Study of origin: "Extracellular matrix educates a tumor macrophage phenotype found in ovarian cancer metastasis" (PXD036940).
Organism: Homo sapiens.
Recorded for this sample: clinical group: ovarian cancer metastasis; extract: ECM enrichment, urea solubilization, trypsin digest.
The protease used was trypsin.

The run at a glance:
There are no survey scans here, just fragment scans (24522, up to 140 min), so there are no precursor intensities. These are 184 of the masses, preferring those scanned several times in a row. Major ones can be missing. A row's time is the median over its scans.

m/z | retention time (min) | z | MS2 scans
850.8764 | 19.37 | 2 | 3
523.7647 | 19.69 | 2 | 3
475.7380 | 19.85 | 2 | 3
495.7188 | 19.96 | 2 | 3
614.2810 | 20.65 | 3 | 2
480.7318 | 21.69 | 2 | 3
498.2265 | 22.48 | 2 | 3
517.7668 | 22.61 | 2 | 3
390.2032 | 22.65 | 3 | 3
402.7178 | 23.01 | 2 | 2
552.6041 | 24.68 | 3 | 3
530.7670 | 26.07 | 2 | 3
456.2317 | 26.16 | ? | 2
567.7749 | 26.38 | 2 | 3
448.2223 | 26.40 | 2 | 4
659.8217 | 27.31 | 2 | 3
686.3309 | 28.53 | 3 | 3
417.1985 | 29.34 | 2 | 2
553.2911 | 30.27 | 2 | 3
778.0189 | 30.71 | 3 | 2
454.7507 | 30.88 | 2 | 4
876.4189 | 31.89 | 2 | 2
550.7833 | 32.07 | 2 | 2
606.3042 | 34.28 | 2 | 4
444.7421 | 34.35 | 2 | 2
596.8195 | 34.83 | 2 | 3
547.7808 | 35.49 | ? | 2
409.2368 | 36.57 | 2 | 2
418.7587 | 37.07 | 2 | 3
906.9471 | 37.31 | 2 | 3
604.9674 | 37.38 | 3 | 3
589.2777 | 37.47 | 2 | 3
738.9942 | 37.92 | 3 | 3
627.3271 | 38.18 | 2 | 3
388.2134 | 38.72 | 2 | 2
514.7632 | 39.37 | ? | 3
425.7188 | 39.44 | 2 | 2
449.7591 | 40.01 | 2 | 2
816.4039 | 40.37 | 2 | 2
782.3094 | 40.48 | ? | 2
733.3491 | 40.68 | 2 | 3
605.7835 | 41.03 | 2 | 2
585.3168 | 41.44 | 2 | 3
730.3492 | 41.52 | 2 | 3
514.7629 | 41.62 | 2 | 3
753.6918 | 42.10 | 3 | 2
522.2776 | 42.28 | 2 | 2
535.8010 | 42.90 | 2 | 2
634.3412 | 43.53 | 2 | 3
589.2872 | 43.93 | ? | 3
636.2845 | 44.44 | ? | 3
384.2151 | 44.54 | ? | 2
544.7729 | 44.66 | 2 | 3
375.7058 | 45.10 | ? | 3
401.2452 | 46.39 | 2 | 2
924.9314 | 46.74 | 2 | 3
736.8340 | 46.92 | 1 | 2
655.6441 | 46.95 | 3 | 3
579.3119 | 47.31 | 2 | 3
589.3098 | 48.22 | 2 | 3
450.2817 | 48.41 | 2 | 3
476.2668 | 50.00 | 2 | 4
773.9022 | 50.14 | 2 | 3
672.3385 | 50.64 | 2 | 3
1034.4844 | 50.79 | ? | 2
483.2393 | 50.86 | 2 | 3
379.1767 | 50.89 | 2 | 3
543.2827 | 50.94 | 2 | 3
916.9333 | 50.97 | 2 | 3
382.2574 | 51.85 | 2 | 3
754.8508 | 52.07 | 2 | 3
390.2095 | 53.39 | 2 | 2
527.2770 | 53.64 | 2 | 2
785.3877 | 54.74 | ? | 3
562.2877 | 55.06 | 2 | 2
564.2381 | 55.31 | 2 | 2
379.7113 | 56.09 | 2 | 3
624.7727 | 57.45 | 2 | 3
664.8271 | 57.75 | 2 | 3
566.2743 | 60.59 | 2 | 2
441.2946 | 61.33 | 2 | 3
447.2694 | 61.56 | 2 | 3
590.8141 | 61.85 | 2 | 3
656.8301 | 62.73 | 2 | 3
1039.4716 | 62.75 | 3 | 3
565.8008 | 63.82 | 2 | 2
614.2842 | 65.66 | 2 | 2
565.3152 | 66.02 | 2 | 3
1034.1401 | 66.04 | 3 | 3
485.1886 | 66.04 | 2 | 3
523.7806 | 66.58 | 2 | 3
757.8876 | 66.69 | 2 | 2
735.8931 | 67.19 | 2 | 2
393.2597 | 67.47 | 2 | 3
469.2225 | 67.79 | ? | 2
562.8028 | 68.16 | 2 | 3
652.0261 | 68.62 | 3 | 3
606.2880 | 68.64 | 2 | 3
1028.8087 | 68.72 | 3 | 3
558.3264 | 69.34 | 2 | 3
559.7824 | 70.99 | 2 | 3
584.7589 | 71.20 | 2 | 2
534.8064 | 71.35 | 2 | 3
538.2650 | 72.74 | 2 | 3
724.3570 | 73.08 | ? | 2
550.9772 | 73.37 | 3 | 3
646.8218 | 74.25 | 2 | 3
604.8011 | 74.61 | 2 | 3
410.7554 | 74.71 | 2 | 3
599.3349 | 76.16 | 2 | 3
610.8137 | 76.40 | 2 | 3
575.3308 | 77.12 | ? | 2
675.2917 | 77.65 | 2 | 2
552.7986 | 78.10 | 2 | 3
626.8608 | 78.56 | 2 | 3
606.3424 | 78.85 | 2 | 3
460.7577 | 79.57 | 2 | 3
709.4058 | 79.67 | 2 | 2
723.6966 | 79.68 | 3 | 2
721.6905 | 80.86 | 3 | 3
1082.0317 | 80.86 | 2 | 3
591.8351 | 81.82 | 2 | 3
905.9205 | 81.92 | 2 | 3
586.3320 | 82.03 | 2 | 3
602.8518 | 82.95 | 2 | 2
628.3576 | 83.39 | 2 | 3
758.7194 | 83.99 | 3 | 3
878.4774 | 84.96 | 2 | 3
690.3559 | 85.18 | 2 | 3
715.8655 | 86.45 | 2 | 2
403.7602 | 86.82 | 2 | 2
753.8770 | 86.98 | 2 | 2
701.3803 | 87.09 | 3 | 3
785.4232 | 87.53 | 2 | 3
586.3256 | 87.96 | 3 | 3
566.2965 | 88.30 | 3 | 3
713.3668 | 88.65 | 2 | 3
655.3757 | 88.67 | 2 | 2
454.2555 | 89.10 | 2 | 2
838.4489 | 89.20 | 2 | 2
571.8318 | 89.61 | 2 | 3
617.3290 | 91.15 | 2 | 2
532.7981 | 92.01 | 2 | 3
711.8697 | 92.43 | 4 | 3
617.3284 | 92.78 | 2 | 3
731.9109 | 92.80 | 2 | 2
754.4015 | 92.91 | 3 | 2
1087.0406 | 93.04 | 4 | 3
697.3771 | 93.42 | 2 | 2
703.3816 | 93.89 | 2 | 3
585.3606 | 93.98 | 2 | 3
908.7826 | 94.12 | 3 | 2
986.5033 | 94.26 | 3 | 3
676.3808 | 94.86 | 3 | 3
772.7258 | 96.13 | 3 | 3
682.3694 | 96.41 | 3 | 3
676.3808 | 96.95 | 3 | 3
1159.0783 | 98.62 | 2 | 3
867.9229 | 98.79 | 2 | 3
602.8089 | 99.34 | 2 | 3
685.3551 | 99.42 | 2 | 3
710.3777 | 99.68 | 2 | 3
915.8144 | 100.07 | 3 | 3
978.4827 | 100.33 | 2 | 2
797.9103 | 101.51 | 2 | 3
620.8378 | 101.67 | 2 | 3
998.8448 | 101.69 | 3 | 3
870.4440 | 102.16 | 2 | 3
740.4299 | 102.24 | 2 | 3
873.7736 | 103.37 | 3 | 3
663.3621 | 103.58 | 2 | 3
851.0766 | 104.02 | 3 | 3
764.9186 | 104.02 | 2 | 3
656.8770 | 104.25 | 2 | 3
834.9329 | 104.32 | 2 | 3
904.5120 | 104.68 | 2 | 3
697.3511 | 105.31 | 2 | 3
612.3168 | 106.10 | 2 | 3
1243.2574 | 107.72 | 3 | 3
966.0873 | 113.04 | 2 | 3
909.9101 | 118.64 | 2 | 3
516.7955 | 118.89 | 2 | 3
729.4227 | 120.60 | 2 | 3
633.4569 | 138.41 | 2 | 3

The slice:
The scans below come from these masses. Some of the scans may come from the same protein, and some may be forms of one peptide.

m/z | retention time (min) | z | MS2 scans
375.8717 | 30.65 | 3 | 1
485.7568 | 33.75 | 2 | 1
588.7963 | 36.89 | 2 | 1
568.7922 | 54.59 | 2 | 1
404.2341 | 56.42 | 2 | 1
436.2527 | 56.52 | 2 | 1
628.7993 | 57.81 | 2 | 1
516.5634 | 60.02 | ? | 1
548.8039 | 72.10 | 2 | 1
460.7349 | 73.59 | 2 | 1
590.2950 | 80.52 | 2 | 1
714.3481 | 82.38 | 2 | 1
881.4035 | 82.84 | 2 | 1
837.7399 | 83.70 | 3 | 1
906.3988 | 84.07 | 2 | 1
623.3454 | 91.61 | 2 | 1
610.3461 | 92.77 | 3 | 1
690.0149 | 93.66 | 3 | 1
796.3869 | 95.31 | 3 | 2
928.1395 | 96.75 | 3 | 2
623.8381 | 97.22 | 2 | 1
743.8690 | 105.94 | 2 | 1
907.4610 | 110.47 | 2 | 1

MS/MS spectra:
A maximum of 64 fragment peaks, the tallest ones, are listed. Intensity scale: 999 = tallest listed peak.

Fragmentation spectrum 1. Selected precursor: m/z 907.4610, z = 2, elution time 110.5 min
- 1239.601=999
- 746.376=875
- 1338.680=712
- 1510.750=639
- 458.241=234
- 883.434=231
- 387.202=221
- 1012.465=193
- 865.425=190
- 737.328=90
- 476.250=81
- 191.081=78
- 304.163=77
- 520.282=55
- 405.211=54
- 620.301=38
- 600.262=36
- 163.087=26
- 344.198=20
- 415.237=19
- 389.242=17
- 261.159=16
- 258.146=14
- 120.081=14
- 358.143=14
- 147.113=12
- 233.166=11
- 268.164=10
Sequence: (carb)-FLTAVNLEHPEMLEK
Probability: 0.80
Could also be: another sequence or form (confidence 0.20)
Protein: Glutathione S-transferase kappa 1 (GSTK1, Q9Y2Q3), if the peptide is right
Assignments: 147.113 y1+ +K, 389.242 y3+ +LE, 520.282 y4+ +M, 746.376 y6+ +PE, 883.434 y7+ +H, 1012.465 y8+ +E, 1239.601 y10+ +NL, 620.301 y10++, 1338.680 y11+ +V, 1510.750 y13+ +TA, 191.081 b1+ +(carb)-F, 304.163 b2+ +L, 405.211 b3+ +T, 476.250 b4+ +A, 258.146 y2-H2O+, 865.425 y7-H2O+, 387.202 b3-H2O+, 458.241 b4-H2O+, 163.087 a1+, 358.143 int PEM, 120.081 F immonium

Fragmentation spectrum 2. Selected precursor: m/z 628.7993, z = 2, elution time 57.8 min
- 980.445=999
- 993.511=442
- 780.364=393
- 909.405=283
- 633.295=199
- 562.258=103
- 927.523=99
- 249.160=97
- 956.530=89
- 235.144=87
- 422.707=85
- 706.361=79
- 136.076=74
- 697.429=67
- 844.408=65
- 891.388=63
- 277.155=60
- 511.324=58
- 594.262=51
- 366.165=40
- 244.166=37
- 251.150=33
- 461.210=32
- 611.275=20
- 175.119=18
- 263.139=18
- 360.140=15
Sequence: YLAEFATGNDR
Probability: 0.99
Protein: 14-3-3 protein epsilon (YWHAE, P62258)
Assignments: 175.119 y1+ +R, 461.210 y4+ +GND, 562.258 y5+ +T, 633.295 y6+ +A, 780.364 y7+ +F, 909.405 y8+ +E, 980.445 y9+ +A, 277.155 b2+ +YL, 891.388 y8-H2O+, 249.160 a2+, 136.076 Y immonium

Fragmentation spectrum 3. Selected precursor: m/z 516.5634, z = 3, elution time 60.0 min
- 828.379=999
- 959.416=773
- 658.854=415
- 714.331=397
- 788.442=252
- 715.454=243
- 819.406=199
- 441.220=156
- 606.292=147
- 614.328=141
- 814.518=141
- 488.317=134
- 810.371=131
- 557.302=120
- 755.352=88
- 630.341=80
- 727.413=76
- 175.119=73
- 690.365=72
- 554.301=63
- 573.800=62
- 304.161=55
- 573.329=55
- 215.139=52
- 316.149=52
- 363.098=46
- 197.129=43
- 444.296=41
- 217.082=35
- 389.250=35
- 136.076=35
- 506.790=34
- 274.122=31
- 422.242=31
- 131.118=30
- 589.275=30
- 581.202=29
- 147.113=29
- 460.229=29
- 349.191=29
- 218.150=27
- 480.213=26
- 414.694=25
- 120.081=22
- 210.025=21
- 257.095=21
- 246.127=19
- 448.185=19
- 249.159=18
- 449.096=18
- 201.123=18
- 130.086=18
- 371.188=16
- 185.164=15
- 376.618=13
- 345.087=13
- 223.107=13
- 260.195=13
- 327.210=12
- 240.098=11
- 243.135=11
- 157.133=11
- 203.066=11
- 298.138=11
Sequence: LC(cam)SDLMNC(cam)LHER
Probability: 0.99
Protein: Protein kinase C and casein kinase substrate in neurons protein 2 (PACSIN2, Q9UNF0)
Assignments: 175.119 y1+ +R, 304.161 y2+ +E, 441.220 y3+ +H, 554.301 y4+ +L, 714.331 y5+ +C(cam), 828.379 y6+ +N, 414.694 y6++, 959.416 y7+ +M, 480.213 y7++, 274.122 b2+ +LC(cam), 810.371 y6-H2O+, 246.127 a2+, 203.066 int SD, 298.138 int SDL-H2O, 316.149 int SDL, 345.087 int C(cam)SD-H2O, 363.098 int C(cam)SD

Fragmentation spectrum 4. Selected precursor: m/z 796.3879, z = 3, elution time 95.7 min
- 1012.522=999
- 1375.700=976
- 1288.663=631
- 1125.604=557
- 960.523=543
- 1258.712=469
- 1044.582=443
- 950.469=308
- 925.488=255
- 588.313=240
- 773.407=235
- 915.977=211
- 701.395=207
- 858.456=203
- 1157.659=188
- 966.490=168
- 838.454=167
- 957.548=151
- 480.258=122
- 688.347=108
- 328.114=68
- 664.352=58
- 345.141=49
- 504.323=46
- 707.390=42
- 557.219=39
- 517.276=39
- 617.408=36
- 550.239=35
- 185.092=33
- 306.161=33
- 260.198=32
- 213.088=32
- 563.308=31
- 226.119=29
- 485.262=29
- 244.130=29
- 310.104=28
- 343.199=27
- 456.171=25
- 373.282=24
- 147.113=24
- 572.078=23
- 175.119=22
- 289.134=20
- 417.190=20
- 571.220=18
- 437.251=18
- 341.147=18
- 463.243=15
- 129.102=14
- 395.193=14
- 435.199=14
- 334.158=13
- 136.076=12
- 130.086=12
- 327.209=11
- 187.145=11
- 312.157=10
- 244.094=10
Sequence: DPDQTDGLGLSYLSSHIANVER
Probability: 0.99
Protein: Gelsolin (GSN, P06396)
Assignments: 175.119 y1+ +R, 517.276 y4+ +NVE, 588.313 y5+ +A, 701.395 y6+ +I, 838.454 y7+ +H, 925.488 y8+ +S, 463.243 y8++, 1012.522 y9+ +S, 1125.604 y10+ +L, 563.308 y10++, 1288.663 y11+ +Y, 1375.700 y12+ +S, 688.347 y12++, 773.407 y14++ +GL, 858.456 y16++ +GL, 915.977 y17++ +D, 966.490 y18++ +T, 213.088 b2+ +DP, 328.114 b3+ +D, 456.171 b4+ +Q, 557.219 b5+ +T, 310.104 b3-H2O+, 185.092 a2+, 244.094 int DQ, 341.147 int PDQ, 345.141 int DQT, 136.076 Y immonium

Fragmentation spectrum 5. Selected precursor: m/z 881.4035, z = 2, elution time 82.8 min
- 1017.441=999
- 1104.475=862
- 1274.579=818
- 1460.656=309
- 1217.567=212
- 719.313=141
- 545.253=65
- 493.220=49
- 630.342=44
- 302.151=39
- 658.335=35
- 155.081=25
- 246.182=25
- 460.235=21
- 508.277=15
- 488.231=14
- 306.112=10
Sequence: PGFWGLSPSNPEGC(cam)TR
Probability: 0.99
Protein: Laminin subunit alpha-5 (LAMA5, O15230)
Assignments: 493.220 y4+, 719.313 y6+ +PE, 1017.441 y9+ +PSN, 1104.475 y10+ +S, 1217.567 y11+ +L, 1274.579 y12+ +G, 1460.656 y13+ +W, 155.081 b2+ +PG, 302.151 b3+ +F, 488.231 b4+ +W, 545.253 b5+ +G, 658.335 b6+ +L, 460.235 a4+, 630.342 a6+

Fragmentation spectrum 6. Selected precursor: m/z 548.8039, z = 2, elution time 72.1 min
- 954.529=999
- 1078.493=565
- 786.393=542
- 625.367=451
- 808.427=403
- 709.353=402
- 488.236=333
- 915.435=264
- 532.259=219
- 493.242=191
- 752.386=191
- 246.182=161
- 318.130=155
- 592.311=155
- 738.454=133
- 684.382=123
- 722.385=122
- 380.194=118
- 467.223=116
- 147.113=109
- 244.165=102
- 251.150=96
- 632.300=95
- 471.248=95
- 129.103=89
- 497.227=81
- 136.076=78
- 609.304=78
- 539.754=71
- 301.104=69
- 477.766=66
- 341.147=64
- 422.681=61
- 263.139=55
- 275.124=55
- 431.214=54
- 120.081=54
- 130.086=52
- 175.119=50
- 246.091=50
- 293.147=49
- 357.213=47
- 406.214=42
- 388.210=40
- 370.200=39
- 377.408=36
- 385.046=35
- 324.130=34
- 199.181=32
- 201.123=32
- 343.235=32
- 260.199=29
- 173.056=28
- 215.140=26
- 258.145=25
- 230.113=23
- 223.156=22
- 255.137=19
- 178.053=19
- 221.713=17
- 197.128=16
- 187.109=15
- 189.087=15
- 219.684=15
Sequence: (carb)-VSELHLEVK
Probability: 0.85
Could also be: another sequence or form (confidence 0.15)
Protein: Protein kinase C and casein kinase substrate in neurons protein 2 (PACSIN2, Q9UNF0)
Assignments: 147.113 y1+ +K, 246.182 y2+ +V, 625.367 y5+ +HLE, 738.454 y6+ +L, 954.529 y8+ +SE, 477.766 y8++, 230.113 b2+ +(carb)-VS, 609.304 b5+ +ELH, 722.385 b6+ +L, 129.103 y1-H2O+, 130.086 y1-NH3+, 357.213 y3-H2O+, 341.147 b3-H2O+, 380.194 int ELH, 467.223 int SELH

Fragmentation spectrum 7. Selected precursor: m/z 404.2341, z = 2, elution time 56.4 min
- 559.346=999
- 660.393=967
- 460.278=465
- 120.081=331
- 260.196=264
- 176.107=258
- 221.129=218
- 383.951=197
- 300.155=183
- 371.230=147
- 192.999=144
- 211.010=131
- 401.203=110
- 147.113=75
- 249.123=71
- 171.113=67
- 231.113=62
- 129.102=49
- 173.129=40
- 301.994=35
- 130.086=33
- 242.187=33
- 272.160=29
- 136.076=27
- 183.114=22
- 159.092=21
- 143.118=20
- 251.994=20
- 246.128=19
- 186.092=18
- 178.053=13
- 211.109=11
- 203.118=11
Sequence: FTVAELK
Probability: 0.99
Protein: Splicing factor 3B subunit 2 (SF3B2, Q13435)
Assignments: 147.113 y1+ +K, 260.196 y2+ +L, 460.278 y4+ +AE, 559.346 y5+ +V, 660.393 y6+ +T, 249.123 b2+ +FT, 129.102 y1-H2O+, 130.086 y1-NH3+, 242.187 y2-H2O+, 371.230 y3-H2O+, 231.113 b2-H2O+, 221.129 a2+, 143.118 int VA-CO, 171.113 int VA, 272.160 int TVA, 300.155 int VAE, 401.203 int TVAE, 120.081 F immonium

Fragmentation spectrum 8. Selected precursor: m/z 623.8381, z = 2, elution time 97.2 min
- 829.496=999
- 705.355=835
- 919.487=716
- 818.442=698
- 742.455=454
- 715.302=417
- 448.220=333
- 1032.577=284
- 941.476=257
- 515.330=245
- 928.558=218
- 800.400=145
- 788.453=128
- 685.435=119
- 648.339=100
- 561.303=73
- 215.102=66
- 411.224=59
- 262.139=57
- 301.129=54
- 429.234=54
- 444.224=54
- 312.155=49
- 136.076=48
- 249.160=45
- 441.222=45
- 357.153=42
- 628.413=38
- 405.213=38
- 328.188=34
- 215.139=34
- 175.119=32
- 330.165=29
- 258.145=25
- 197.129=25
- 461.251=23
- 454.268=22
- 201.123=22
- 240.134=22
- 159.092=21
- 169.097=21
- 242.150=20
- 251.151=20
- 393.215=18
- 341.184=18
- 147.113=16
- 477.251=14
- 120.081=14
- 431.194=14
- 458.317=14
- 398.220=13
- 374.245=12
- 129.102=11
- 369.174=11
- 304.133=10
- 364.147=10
Sequence: VN(deam)LTLGSIWDK
Probability: 0.99
Protein: Isoform 2 of Neutral alpha-glucosidase AB (GANAB, Q14697-2)
Assignments: 147.113 y1+ +K, 262.139 y2+ +D, 448.220 y3+ +W, 561.303 y4+ +I, 648.339 y5+ +S, 705.355 y6+ +G, 818.442 y7+ +L, 919.487 y8+ +T, 1032.577 y9+ +L, 215.102 b2+ +VN(deam), 328.188 b3+ +L, 429.234 b4+ +T, 129.102 y1-H2O+, 431.194 y3-NH3+, 411.224 b4-H2O+, 197.129 int LT-H2O, 201.123 int SI, 215.139 int LT, 240.134 int LGS-H2O, 258.145 int LGS, 312.155 int N(deam)LT-H2O, 330.165 int N(deam)LT, 444.224 int GSIW, 159.092 W immonium

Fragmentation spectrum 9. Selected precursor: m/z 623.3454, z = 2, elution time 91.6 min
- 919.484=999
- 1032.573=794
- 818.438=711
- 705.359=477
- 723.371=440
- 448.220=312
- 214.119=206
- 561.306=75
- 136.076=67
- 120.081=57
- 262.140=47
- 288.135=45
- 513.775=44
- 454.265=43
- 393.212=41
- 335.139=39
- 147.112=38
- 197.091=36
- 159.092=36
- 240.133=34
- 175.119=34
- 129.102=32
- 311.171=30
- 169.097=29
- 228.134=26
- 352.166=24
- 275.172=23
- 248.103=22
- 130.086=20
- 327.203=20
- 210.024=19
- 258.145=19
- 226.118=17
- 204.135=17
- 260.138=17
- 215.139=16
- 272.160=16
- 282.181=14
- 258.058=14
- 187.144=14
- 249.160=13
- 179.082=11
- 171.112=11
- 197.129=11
Relative to scan 8, this peptide measures about 0.99 Da lighter. Recurring here: that scan's y1+, y2+, y3+, y4+, y6+, y7+, y8+ and y9+. Moved by the same mass: scan 8's b2+ to 214.119, b3+ to 327.203.
Sequence: VNLTLGSIWDK
Probability: 0.99
Protein: Isoform 2 of Neutral alpha-glucosidase AB (GANAB, Q14697-2)
Assignments: 147.112 y1+ +K, 262.140 y2+ +D, 448.220 y3+ +W, 561.306 y4+ +I, 705.359 y6+ +GS, 818.438 y7+ +L, 919.484 y8+ +T, 1032.573 y9+ +L, 214.119 b2+ +VN, 327.203 b3+ +L, 129.102 y1-H2O+, 130.086 y1-NH3+, 197.091 b2-NH3+, 171.112 int LG, 187.144 int LT-CO, 197.129 int LT-H2O, 215.139 int LT, 228.134 int NL, 240.133 int LGS-H2O, 258.145 int LGS, 272.160 int TLG, 159.092 W immonium

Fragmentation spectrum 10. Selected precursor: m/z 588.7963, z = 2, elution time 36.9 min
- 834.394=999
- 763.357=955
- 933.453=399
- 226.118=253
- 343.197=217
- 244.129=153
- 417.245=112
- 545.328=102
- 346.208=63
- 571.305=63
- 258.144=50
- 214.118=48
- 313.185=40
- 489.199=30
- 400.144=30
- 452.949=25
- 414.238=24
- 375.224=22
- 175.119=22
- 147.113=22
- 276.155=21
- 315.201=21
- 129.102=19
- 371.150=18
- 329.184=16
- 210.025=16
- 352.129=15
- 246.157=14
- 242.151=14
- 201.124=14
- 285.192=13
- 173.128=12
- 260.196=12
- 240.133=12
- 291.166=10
Sequence: (carb)-TVVAGSSDAAQK
Probability: 0.85
Could also be: another sequence or form (confidence 0.15)
Protein: Putative hydrolase DDAH2 (DDAH2, O95865)
Assignments: 147.113 y1+ +K, 346.208 y3+ +AQ, 417.245 y4+ +A, 763.357 y8+, 834.394 y9+ +A, 933.453 y10+ +V, 244.129 b2+ +(carb)-TV, 343.197 b3+ +V, 414.238 b4+ +A, 129.102 y1-H2O+, 258.144 y2-NH3+, 329.184 y3-NH3+, 226.118 b2-H2O+, 315.201 a3+

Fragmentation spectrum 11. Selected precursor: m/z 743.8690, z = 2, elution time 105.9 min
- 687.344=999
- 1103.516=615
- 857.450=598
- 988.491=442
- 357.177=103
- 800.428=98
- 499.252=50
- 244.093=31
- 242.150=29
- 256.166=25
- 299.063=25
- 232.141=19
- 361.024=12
Sequence: (carb)-VLQDMGLPTGAEGR
Probability: 0.85
Could also be: another sequence or form (confidence 0.15)
Protein: Interleukin enhancer-binding factor 3 (ILF3, Q12906)
Assignments: 232.141 y2+ +GR, 687.344 y7+, 800.428 y8+ +L, 857.450 y9+ +G, 988.491 y10+ +M, 1103.516 y11+ +D, 256.166 b2+ +(carb)-VL, 499.252 b4+ +QD, 242.150 int LQ, 244.093 int QD, 357.177 int LQD

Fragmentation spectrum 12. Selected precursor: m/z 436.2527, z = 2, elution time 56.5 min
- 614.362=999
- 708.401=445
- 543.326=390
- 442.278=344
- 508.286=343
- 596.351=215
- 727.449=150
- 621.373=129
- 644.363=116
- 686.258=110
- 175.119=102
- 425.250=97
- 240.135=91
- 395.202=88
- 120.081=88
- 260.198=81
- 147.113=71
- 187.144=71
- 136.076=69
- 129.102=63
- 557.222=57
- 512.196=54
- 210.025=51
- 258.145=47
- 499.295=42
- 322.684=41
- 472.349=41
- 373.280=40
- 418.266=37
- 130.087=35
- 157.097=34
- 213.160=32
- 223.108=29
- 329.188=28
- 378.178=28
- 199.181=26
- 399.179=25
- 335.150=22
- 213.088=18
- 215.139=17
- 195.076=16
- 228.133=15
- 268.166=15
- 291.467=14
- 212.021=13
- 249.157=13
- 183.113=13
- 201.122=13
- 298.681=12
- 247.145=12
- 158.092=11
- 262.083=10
Sequence: (carb)-TLATPAVR
Probability: 0.85
Could also be: another sequence or form (confidence 0.15)
Protein: Lipoamide acyltransferase component of branched-chain alpha-keto acid dehydrogenase complex, mitochondrial (DBT, P11182)
Assignments: 175.119 y1+ +R, 442.278 y4+ +PAV, 543.326 y5+ +T, 614.362 y6+ +A, 727.449 y7+ +L, 258.145 b2+ +(carb)-TL, 158.092 y1-NH3+, 425.250 y4-NH3+, 596.351 y6-H2O+, 298.681 y6-H2O++, 240.135 b2-H2O+, 268.166 int PAV

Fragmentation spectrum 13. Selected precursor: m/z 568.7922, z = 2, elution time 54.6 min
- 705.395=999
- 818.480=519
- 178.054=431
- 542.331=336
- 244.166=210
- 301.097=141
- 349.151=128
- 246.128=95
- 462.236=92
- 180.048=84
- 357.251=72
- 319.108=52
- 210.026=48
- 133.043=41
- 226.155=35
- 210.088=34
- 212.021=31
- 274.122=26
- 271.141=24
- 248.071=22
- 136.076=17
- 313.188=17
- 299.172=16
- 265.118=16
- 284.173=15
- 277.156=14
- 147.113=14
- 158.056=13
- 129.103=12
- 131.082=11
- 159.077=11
Sequence: ASC(cam)LYGQLPK
Probability: 0.99
Protein: Glutathione S-transferase P (GSTP1, P09211)
Assignments: 147.113 y1+ +K, 244.166 y2+ +P, 357.251 y3+ +L, 542.331 y5+ +GQ, 705.395 y6+ +Y, 818.480 y7+ +L, 159.077 b2+ +AS, 319.108 b3+ +C(cam), 129.103 y1-H2O+, 226.155 y2-H2O+, 301.097 b3-H2O+, 131.082 a2+, 246.128 int C(cam)L-CO, 248.071 int SC(cam), 274.122 int C(cam)L, 277.156 int LY, 299.172 int GQL, 349.151 int YGQ, 462.236 int LYGQ, 133.043 C(cam) immonium, 136.076 Y immonium

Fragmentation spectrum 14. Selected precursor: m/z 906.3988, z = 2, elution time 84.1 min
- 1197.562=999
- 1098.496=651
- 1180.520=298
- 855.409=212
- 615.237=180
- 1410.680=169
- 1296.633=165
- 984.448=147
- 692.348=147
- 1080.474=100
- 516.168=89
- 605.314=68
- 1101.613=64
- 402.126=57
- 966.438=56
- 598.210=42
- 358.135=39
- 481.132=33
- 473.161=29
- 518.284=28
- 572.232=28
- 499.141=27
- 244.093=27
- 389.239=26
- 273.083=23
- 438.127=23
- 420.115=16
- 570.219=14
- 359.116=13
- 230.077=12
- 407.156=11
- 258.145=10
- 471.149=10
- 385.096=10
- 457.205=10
Sequence: (carb)-DNENVVNEYSSELEK
Probability: 0.65
Could also be: another sequence or form (confidence 0.35)
Protein: Fibrinogen beta chain (FGB, P02675), if the peptide is right
Assignments: 389.239 y3+ +LEK, 518.284 y4+ +E, 605.314 y5+ +S, 692.348 y6+ +S, 855.409 y7+ +Y, 984.448 y8+ +E, 1098.496 y9+ +N, 1197.562 y10+ +V, 1296.633 y11+ +V, 1410.680 y12+ +N, 273.083 b2+ +(carb)-DN, 402.126 b3+ +E, 516.168 b4+ +N, 615.237 b5+ +V, 258.145 y2-H2O+, 966.438 y8-H2O+, 385.096 b3-NH3+, 499.141 b4-NH3+, 598.210 b5-NH3+, 244.093 int NE, 358.135 int NEN, 407.156 int NEY, 457.205 int NENV

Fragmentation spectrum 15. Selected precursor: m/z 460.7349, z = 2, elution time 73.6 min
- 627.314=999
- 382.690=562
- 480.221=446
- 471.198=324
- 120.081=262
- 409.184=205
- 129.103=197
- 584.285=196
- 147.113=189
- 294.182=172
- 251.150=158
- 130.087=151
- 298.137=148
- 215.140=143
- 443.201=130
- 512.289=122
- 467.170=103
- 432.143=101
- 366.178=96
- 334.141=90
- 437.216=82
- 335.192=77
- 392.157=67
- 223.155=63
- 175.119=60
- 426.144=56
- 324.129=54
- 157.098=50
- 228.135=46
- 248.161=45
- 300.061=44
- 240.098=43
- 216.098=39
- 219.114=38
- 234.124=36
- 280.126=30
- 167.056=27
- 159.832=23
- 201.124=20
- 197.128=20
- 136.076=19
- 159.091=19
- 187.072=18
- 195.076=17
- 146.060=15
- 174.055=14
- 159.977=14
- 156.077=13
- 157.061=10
Sequence: (carb)-LHDAFFK
Probability: 0.90
Protein: Splicing factor 3B subunit 2 (SF3B2, Q13435)
Assignments: 147.113 y1+ +K, 294.182 y2+ +F, 512.289 y4+ +AF, 627.314 y5+ +D, 382.690 y6++ +H, 157.098 b1+ +(carb)-L, 409.184 b3+ +HD, 480.221 b4+ +A, 130.087 y1-NH3+, 129.103 a1+, 187.072 int DA, 219.114 int AF, 324.129 int HDA, 334.141 int DAF, 471.198 int HDAF, 120.081 F immonium

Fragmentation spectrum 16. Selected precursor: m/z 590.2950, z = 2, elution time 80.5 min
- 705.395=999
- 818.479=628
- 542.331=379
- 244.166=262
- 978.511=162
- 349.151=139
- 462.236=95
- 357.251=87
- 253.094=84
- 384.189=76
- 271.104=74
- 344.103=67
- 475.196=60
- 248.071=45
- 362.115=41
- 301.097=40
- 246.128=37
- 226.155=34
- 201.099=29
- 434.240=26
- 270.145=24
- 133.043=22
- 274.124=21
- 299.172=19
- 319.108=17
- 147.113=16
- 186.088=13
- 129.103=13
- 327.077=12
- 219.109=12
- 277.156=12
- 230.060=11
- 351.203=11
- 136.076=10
Compared with scan 13, the neutral mass is about 43.01 Da heavier. Shared peaks include scan 13's y1+, y2+, y3+, y5+, y6+ and y7+. Moved by the same mass: that scan's b3+ to 362.115.
Sequence: (carb)-ASC(cam)LYGQLPK
Probability: 0.85
Could also be: another sequence or form (confidence 0.15)
Protein: Glutathione S-transferase P (GSTP1, P09211)
Assignments: 147.113 y1+ +K, 244.166 y2+ +P, 357.251 y3+ +L, 542.331 y5+ +GQ, 705.395 y6+ +Y, 818.479 y7+ +L, 978.511 y8+ +C(cam), 362.115 b3+ +(carb)-ASC(cam), 475.196 b4+ +L, 129.103 y1-H2O+, 226.155 y2-H2O+, 344.103 b3-H2O+, 186.088 int GQ, 230.060 int SC(cam)-H2O, 246.128 int C(cam)L-CO, 248.071 int SC(cam), 274.124 int C(cam)L, 277.156 int LY, 299.172 int GQL, 349.151 int YGQ, 462.236 int LYGQ, 133.043 C(cam) immonium, 136.076 Y immonium

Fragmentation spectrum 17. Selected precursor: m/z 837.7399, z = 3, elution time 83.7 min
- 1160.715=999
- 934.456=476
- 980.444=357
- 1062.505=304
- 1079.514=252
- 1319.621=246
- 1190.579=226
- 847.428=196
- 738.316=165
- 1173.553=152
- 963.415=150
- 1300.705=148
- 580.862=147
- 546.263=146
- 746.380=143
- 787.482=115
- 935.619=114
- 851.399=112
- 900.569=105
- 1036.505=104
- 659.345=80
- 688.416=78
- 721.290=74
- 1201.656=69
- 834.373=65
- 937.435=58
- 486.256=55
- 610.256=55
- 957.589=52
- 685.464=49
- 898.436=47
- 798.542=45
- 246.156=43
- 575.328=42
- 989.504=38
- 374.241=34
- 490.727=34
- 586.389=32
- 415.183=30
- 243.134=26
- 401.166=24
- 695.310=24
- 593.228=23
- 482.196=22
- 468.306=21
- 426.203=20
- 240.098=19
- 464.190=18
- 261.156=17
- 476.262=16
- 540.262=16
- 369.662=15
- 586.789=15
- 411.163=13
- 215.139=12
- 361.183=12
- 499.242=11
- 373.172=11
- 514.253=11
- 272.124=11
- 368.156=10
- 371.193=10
Sequence: (carb)-HETAQQLEVLEQQSTSLGQDAR
Probability: 0.85
Could also be: another sequence or form (confidence 0.15)
Protein: Laminin subunit alpha-5 (LAMA5, O15230)
Assignments: 246.156 y2+ +AR, 361.183 y3+ +D, 546.263 y5+ +GQ, 659.345 y6+ +L, 746.380 y7+ +S, 847.428 y8+ +T, 934.456 y9+ +S, 1062.505 y10+ +Q, 1190.579 y11+ +Q, 1319.621 y12+ +E, 411.163 b3+ +(carb)-HET, 482.196 b4+ +A, 610.256 b5+ +Q, 738.316 b6+ +Q, 369.662 b6++, 851.399 b7+ +L, 426.203 b7++, 980.444 b8+ +E, 490.727 b8++, 1079.514 b9+ +V, 540.262 b9++, 1173.553 y11-NH3+, 586.789 y11-H2O++, 464.190 b4-H2O+, 593.228 b5-NH3+, 721.290 b6-NH3+, 834.373 b7-NH3+, 963.415 b8-NH3+, 215.139 int LE-CO, 243.134 int LE, 371.193 int QLE

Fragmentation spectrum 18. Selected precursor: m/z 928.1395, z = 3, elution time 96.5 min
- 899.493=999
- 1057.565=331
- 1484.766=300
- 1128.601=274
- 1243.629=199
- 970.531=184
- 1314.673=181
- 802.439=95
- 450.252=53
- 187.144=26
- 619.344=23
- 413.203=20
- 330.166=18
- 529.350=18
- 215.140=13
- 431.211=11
Sequence: TLSELMSQTGHLGLAN(deam)ASAPSGEQLLR
Probability: 0.90
Protein: Laminin subunit alpha-5 (LAMA5, O15230)
Assignments: 529.350 y4+, 802.439 y7+ +SGE, 899.493 y8+ +P, 450.252 y8++, 970.531 y9+ +A, 1057.565 y10+ +S, 1128.601 y11+ +A, 1243.629 y12+ +N(deam), 1314.673 y13+ +A, 1484.766 y15+ +GL, 215.140 b2+ +TL, 431.211 b4+ +SE, 413.203 b4-H2O+, 187.144 a2+, 330.166 int LSE

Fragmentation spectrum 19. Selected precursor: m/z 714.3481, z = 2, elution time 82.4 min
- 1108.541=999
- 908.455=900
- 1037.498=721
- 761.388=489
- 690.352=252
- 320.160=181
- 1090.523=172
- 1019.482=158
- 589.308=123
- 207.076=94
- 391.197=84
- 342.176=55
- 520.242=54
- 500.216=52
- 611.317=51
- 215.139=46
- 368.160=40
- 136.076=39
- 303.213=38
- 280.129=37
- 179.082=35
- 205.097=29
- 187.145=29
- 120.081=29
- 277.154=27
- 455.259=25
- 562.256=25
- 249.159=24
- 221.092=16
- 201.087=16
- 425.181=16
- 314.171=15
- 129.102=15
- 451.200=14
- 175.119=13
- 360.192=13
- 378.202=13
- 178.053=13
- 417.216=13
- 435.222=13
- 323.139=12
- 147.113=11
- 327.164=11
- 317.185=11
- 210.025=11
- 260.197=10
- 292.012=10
Sequence: (carb)-YLAEFATGNDRK
Probability: 0.85
Could also be: another sequence or form (confidence 0.15)
Protein: 14-3-3 protein epsilon (YWHAE, P62258)
Assignments: 147.113 y1+ +K, 303.213 y2+ +R, 589.308 y5+ +GND, 690.352 y6+ +T, 761.388 y7+ +A, 908.455 y8+ +F, 1037.498 y9+ +E, 1108.541 y10+ +A, 611.317 y11++ +L, 207.076 b1+ +(carb)-Y, 320.160 b2+ +L, 391.197 b3+ +A, 520.242 b4+ +E, 129.102 y1-H2O+, 1019.482 y9-H2O+, 1090.523 y10-H2O+, 179.082 a1+, 201.087 int AE, 314.171 int LAE, 120.081 F immonium, 136.076 Y immonium

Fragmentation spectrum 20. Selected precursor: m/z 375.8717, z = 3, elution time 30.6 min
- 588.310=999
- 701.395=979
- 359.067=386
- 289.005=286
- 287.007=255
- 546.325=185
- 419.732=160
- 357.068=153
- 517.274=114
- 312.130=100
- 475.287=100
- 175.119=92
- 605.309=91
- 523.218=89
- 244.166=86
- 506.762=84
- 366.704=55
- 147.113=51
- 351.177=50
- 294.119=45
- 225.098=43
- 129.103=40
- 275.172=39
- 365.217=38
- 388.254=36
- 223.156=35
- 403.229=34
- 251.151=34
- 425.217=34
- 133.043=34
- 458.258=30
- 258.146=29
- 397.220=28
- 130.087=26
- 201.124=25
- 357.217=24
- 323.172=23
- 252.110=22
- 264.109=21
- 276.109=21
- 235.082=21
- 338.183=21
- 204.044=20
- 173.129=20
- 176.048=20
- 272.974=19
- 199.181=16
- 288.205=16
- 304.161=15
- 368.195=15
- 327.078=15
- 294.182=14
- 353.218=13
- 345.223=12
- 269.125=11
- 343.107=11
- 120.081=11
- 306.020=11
Against scan 4, the neutral mass is about 1261.55 Da lighter. The peaks in common include that scan's y1+, y4+, y5+ and y6+.
Sequence: LSSHIANVER
Probability: 0.99
Protein: Gelsolin (GSN, P06396)
Assignments: 175.119 y1+ +R, 304.161 y2+ +E, 403.229 y3+ +V, 517.274 y4+ +N, 588.310 y5+ +A, 701.395 y6+ +I, 419.732 y7++ +H, 506.762 y9++ +SS, 201.124 b2+ +LS, 425.217 b4+ +SH, 173.129 a2+, 397.220 a4+, 223.156 int HI-CO, 225.098 int SH, 251.151 int HI, 294.119 int SSH-H2O, 312.130 int SSH, 338.183 int SHI

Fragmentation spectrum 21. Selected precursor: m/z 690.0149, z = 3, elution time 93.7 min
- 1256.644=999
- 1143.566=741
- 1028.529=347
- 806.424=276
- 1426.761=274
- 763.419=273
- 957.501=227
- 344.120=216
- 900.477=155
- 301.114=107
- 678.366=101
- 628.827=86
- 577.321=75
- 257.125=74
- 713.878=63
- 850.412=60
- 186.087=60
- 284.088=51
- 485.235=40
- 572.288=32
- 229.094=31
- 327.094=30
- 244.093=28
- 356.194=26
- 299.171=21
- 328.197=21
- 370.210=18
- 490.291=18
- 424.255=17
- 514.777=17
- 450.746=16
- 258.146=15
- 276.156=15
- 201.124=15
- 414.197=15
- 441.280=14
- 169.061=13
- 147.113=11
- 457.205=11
Sequence: (carb)-GQDLGQAVLDAGHSVSTLEK
Probability: 0.60
Could also be: another sequence or form (confidence 0.40)
Protein: Laminin subunit alpha-5 (LAMA5, O15230), if the peptide is right
Assignments: 147.113 y1+ +K, 276.156 y2+ +E, 490.291 y4+ +TL, 577.321 y5+ +S, 763.419 y7+ +SV, 900.477 y8+ +H, 450.746 y8++, 957.501 y9+ +G, 1028.529 y10+ +A, 514.777 y10++, 1143.566 y11+ +D, 572.288 y11++, 1256.644 y12+ +L, 628.827 y12++, 678.366 y13++ +V, 1426.761 y14+ +A, 713.878 y14++, 806.424 y16++ +GQ, 229.094 b2+ +(carb)-GQ, 344.120 b3+ +D, 457.205 b4+ +L, 258.146 y2-H2O+, 327.094 b3-NH3+, 186.087 int GQ, 244.093 int QD, 257.125 int GQA, 299.171 int LGQ, 356.194 int GQAV, 370.210 int LGQA, 414.197 int QDLG

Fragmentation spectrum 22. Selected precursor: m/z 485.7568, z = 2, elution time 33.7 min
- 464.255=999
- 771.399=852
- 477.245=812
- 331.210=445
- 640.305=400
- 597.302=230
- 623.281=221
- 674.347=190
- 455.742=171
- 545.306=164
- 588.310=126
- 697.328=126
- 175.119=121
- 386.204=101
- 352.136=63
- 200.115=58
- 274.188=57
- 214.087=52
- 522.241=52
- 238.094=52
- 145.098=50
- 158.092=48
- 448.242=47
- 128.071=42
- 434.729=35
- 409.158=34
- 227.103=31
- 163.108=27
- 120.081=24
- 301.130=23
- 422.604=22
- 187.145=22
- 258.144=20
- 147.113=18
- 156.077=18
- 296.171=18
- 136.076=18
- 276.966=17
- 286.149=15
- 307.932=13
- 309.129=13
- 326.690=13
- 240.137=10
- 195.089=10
Sequence: (carb)-RPEVDGVR
Probability: 0.85
Could also be: another sequence or form (confidence 0.15)
Protein: Putative hydrolase DDAH2 (DDAH2, O95865)
Assignments: 175.119 y1+ +R, 274.188 y2+ +V, 331.210 y3+ +G, 545.306 y5+ +VD, 674.347 y6+ +E, 771.399 y7+ +P, 386.204 y7++, 200.115 b1+ +(carb)-R, 640.305 b5+, 697.328 b6+ +G, 158.092 y1-NH3+, 623.281 b5-NH3+, 477.245 precursor-NH3++, 227.103 int PE

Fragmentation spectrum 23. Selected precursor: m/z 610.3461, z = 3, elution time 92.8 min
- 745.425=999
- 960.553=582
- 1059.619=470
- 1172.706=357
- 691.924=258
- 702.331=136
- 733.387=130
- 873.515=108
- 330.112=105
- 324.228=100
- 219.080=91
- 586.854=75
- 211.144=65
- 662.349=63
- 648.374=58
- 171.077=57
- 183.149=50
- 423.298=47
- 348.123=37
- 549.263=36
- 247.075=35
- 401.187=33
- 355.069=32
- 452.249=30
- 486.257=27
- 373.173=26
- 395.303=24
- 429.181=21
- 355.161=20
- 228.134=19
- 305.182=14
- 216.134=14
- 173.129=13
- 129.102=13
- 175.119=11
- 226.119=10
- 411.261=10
Sequence: DMTVPILVSKPPVFTGK
Probability: 0.99
Protein: Lipoamide acyltransferase component of branched-chain alpha-keto acid dehydrogenase complex, mitochondrial (DBT, P11182)
Assignments: 305.182 y3+ +TGK, 452.249 y4+ +F, 648.374 y6+ +PV, 745.425 y7+ +P, 873.515 y8+ +K, 960.553 y9+ +S, 1059.619 y10+ +V, 1172.706 y11+ +L, 586.854 y11++, 691.924 y13++ +PI, 247.075 b2+ +DM, 348.123 b3+ +T, 129.102 y1-H2O+, 330.112 b3-H2O+, 429.181 b4-H2O+, 219.080 a2+, 183.149 int PI-CO, 211.144 int PI, 216.134 int SK, 324.228 int PIL, 411.261 int TVPI, 423.298 int VPIL

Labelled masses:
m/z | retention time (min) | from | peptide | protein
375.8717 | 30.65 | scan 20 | LSSHIANVER | GSN
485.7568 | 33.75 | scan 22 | (carb)-RPEVDGVR | DDAH2
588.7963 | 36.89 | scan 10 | (carb)-TVVAGSSDAAQK | DDAH2
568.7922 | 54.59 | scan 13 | ASC(cam)LYGQLPK | GSTP1
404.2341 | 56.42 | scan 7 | FTVAELK | SF3B2
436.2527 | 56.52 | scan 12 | (carb)-TLATPAVR | DBT
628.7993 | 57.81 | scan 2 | YLAEFATGNDR | YWHAE
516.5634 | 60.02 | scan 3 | LC(cam)SDLMNC(cam)LHER | PACSIN2
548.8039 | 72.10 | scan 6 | (carb)-VSELHLEVK | PACSIN2
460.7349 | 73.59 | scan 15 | (carb)-LHDAFFK | SF3B2
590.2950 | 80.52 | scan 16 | (carb)-ASC(cam)LYGQLPK | GSTP1
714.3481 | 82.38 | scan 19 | (carb)-YLAEFATGNDRK | YWHAE
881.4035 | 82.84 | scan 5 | PGFWGLSPSNPEGC(cam)TR | LAMA5
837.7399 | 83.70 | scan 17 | (carb)-HETAQQLEVLEQQSTSLGQDAR | LAMA5
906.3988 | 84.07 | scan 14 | (carb)-DNENVVNEYSSELEK (uncertain) | FGB, if the peptide is right
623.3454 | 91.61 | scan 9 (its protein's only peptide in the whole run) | VNLTLGSIWDK | GANAB (rests on one peptide)
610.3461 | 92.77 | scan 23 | DMTVPILVSKPPVFTGK | DBT
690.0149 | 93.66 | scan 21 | (carb)-GQDLGQAVLDAGHSVSTLEK (uncertain) | LAMA5, if the peptide is right
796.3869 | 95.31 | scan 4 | DPDQTDGLGLSYLSSHIANVER | GSN
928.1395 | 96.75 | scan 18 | TLSELMSQTGHLGLAN(deam)ASAPSGEQLLR | LAMA5
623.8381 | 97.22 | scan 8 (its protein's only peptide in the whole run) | VN(deam)LTLGSIWDK | GANAB (rests on one peptide)
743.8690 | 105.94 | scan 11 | (carb)-VLQDMGLPTGAEGR | ILF3
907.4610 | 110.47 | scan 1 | (carb)-FLTAVNLEHPEMLEK (uncertain) | GSTK1, if the peptide is right

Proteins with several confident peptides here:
- Scans 2 and 19: 2 peptides of 14-3-3 protein epsilon (YWHAE, P62258). These scans cover residues 131-142 of its 255 residues.
- Scans 3 and 6: 2 peptides of Protein kinase C and casein kinase substrate in neurons protein 2 (PACSIN2, Q9UNF0). These scans cover residues 37-48 and 93-101 of its 486 residues.
- Scans 4 and 20: 2 peptides of Gelsolin (GSN, P06396). These scans cover residues 398-419 of its 782 residues.
- Scans 5, 17 and 18: 3 peptides of Laminin subunit alpha-5 (LAMA5, O15230). These scans cover residues 760-775, 2227-2248 and 2288-2314 of its 3695 residues. Scan 21 may belong here too.
- Scans 7 and 15: 2 peptides of Splicing factor 3B subunit 2 (SF3B2, Q13435). These scans cover residues 460-466 and 571-577 of its 895 residues.
- Scans 10 and 22: 2 peptides of Putative hydrolase DDAH2 (DDAH2, O95865). These scans cover residues 97-104 and 183-194 of its 285 residues.
- Scans 12 and 23: 2 peptides of Lipoamide acyltransferase component of branched-chain alpha-keto acid dehydrogenase complex, mitochondrial (DBT, P11182). These scans cover residues 171-178 and 234-250 of its 482 residues.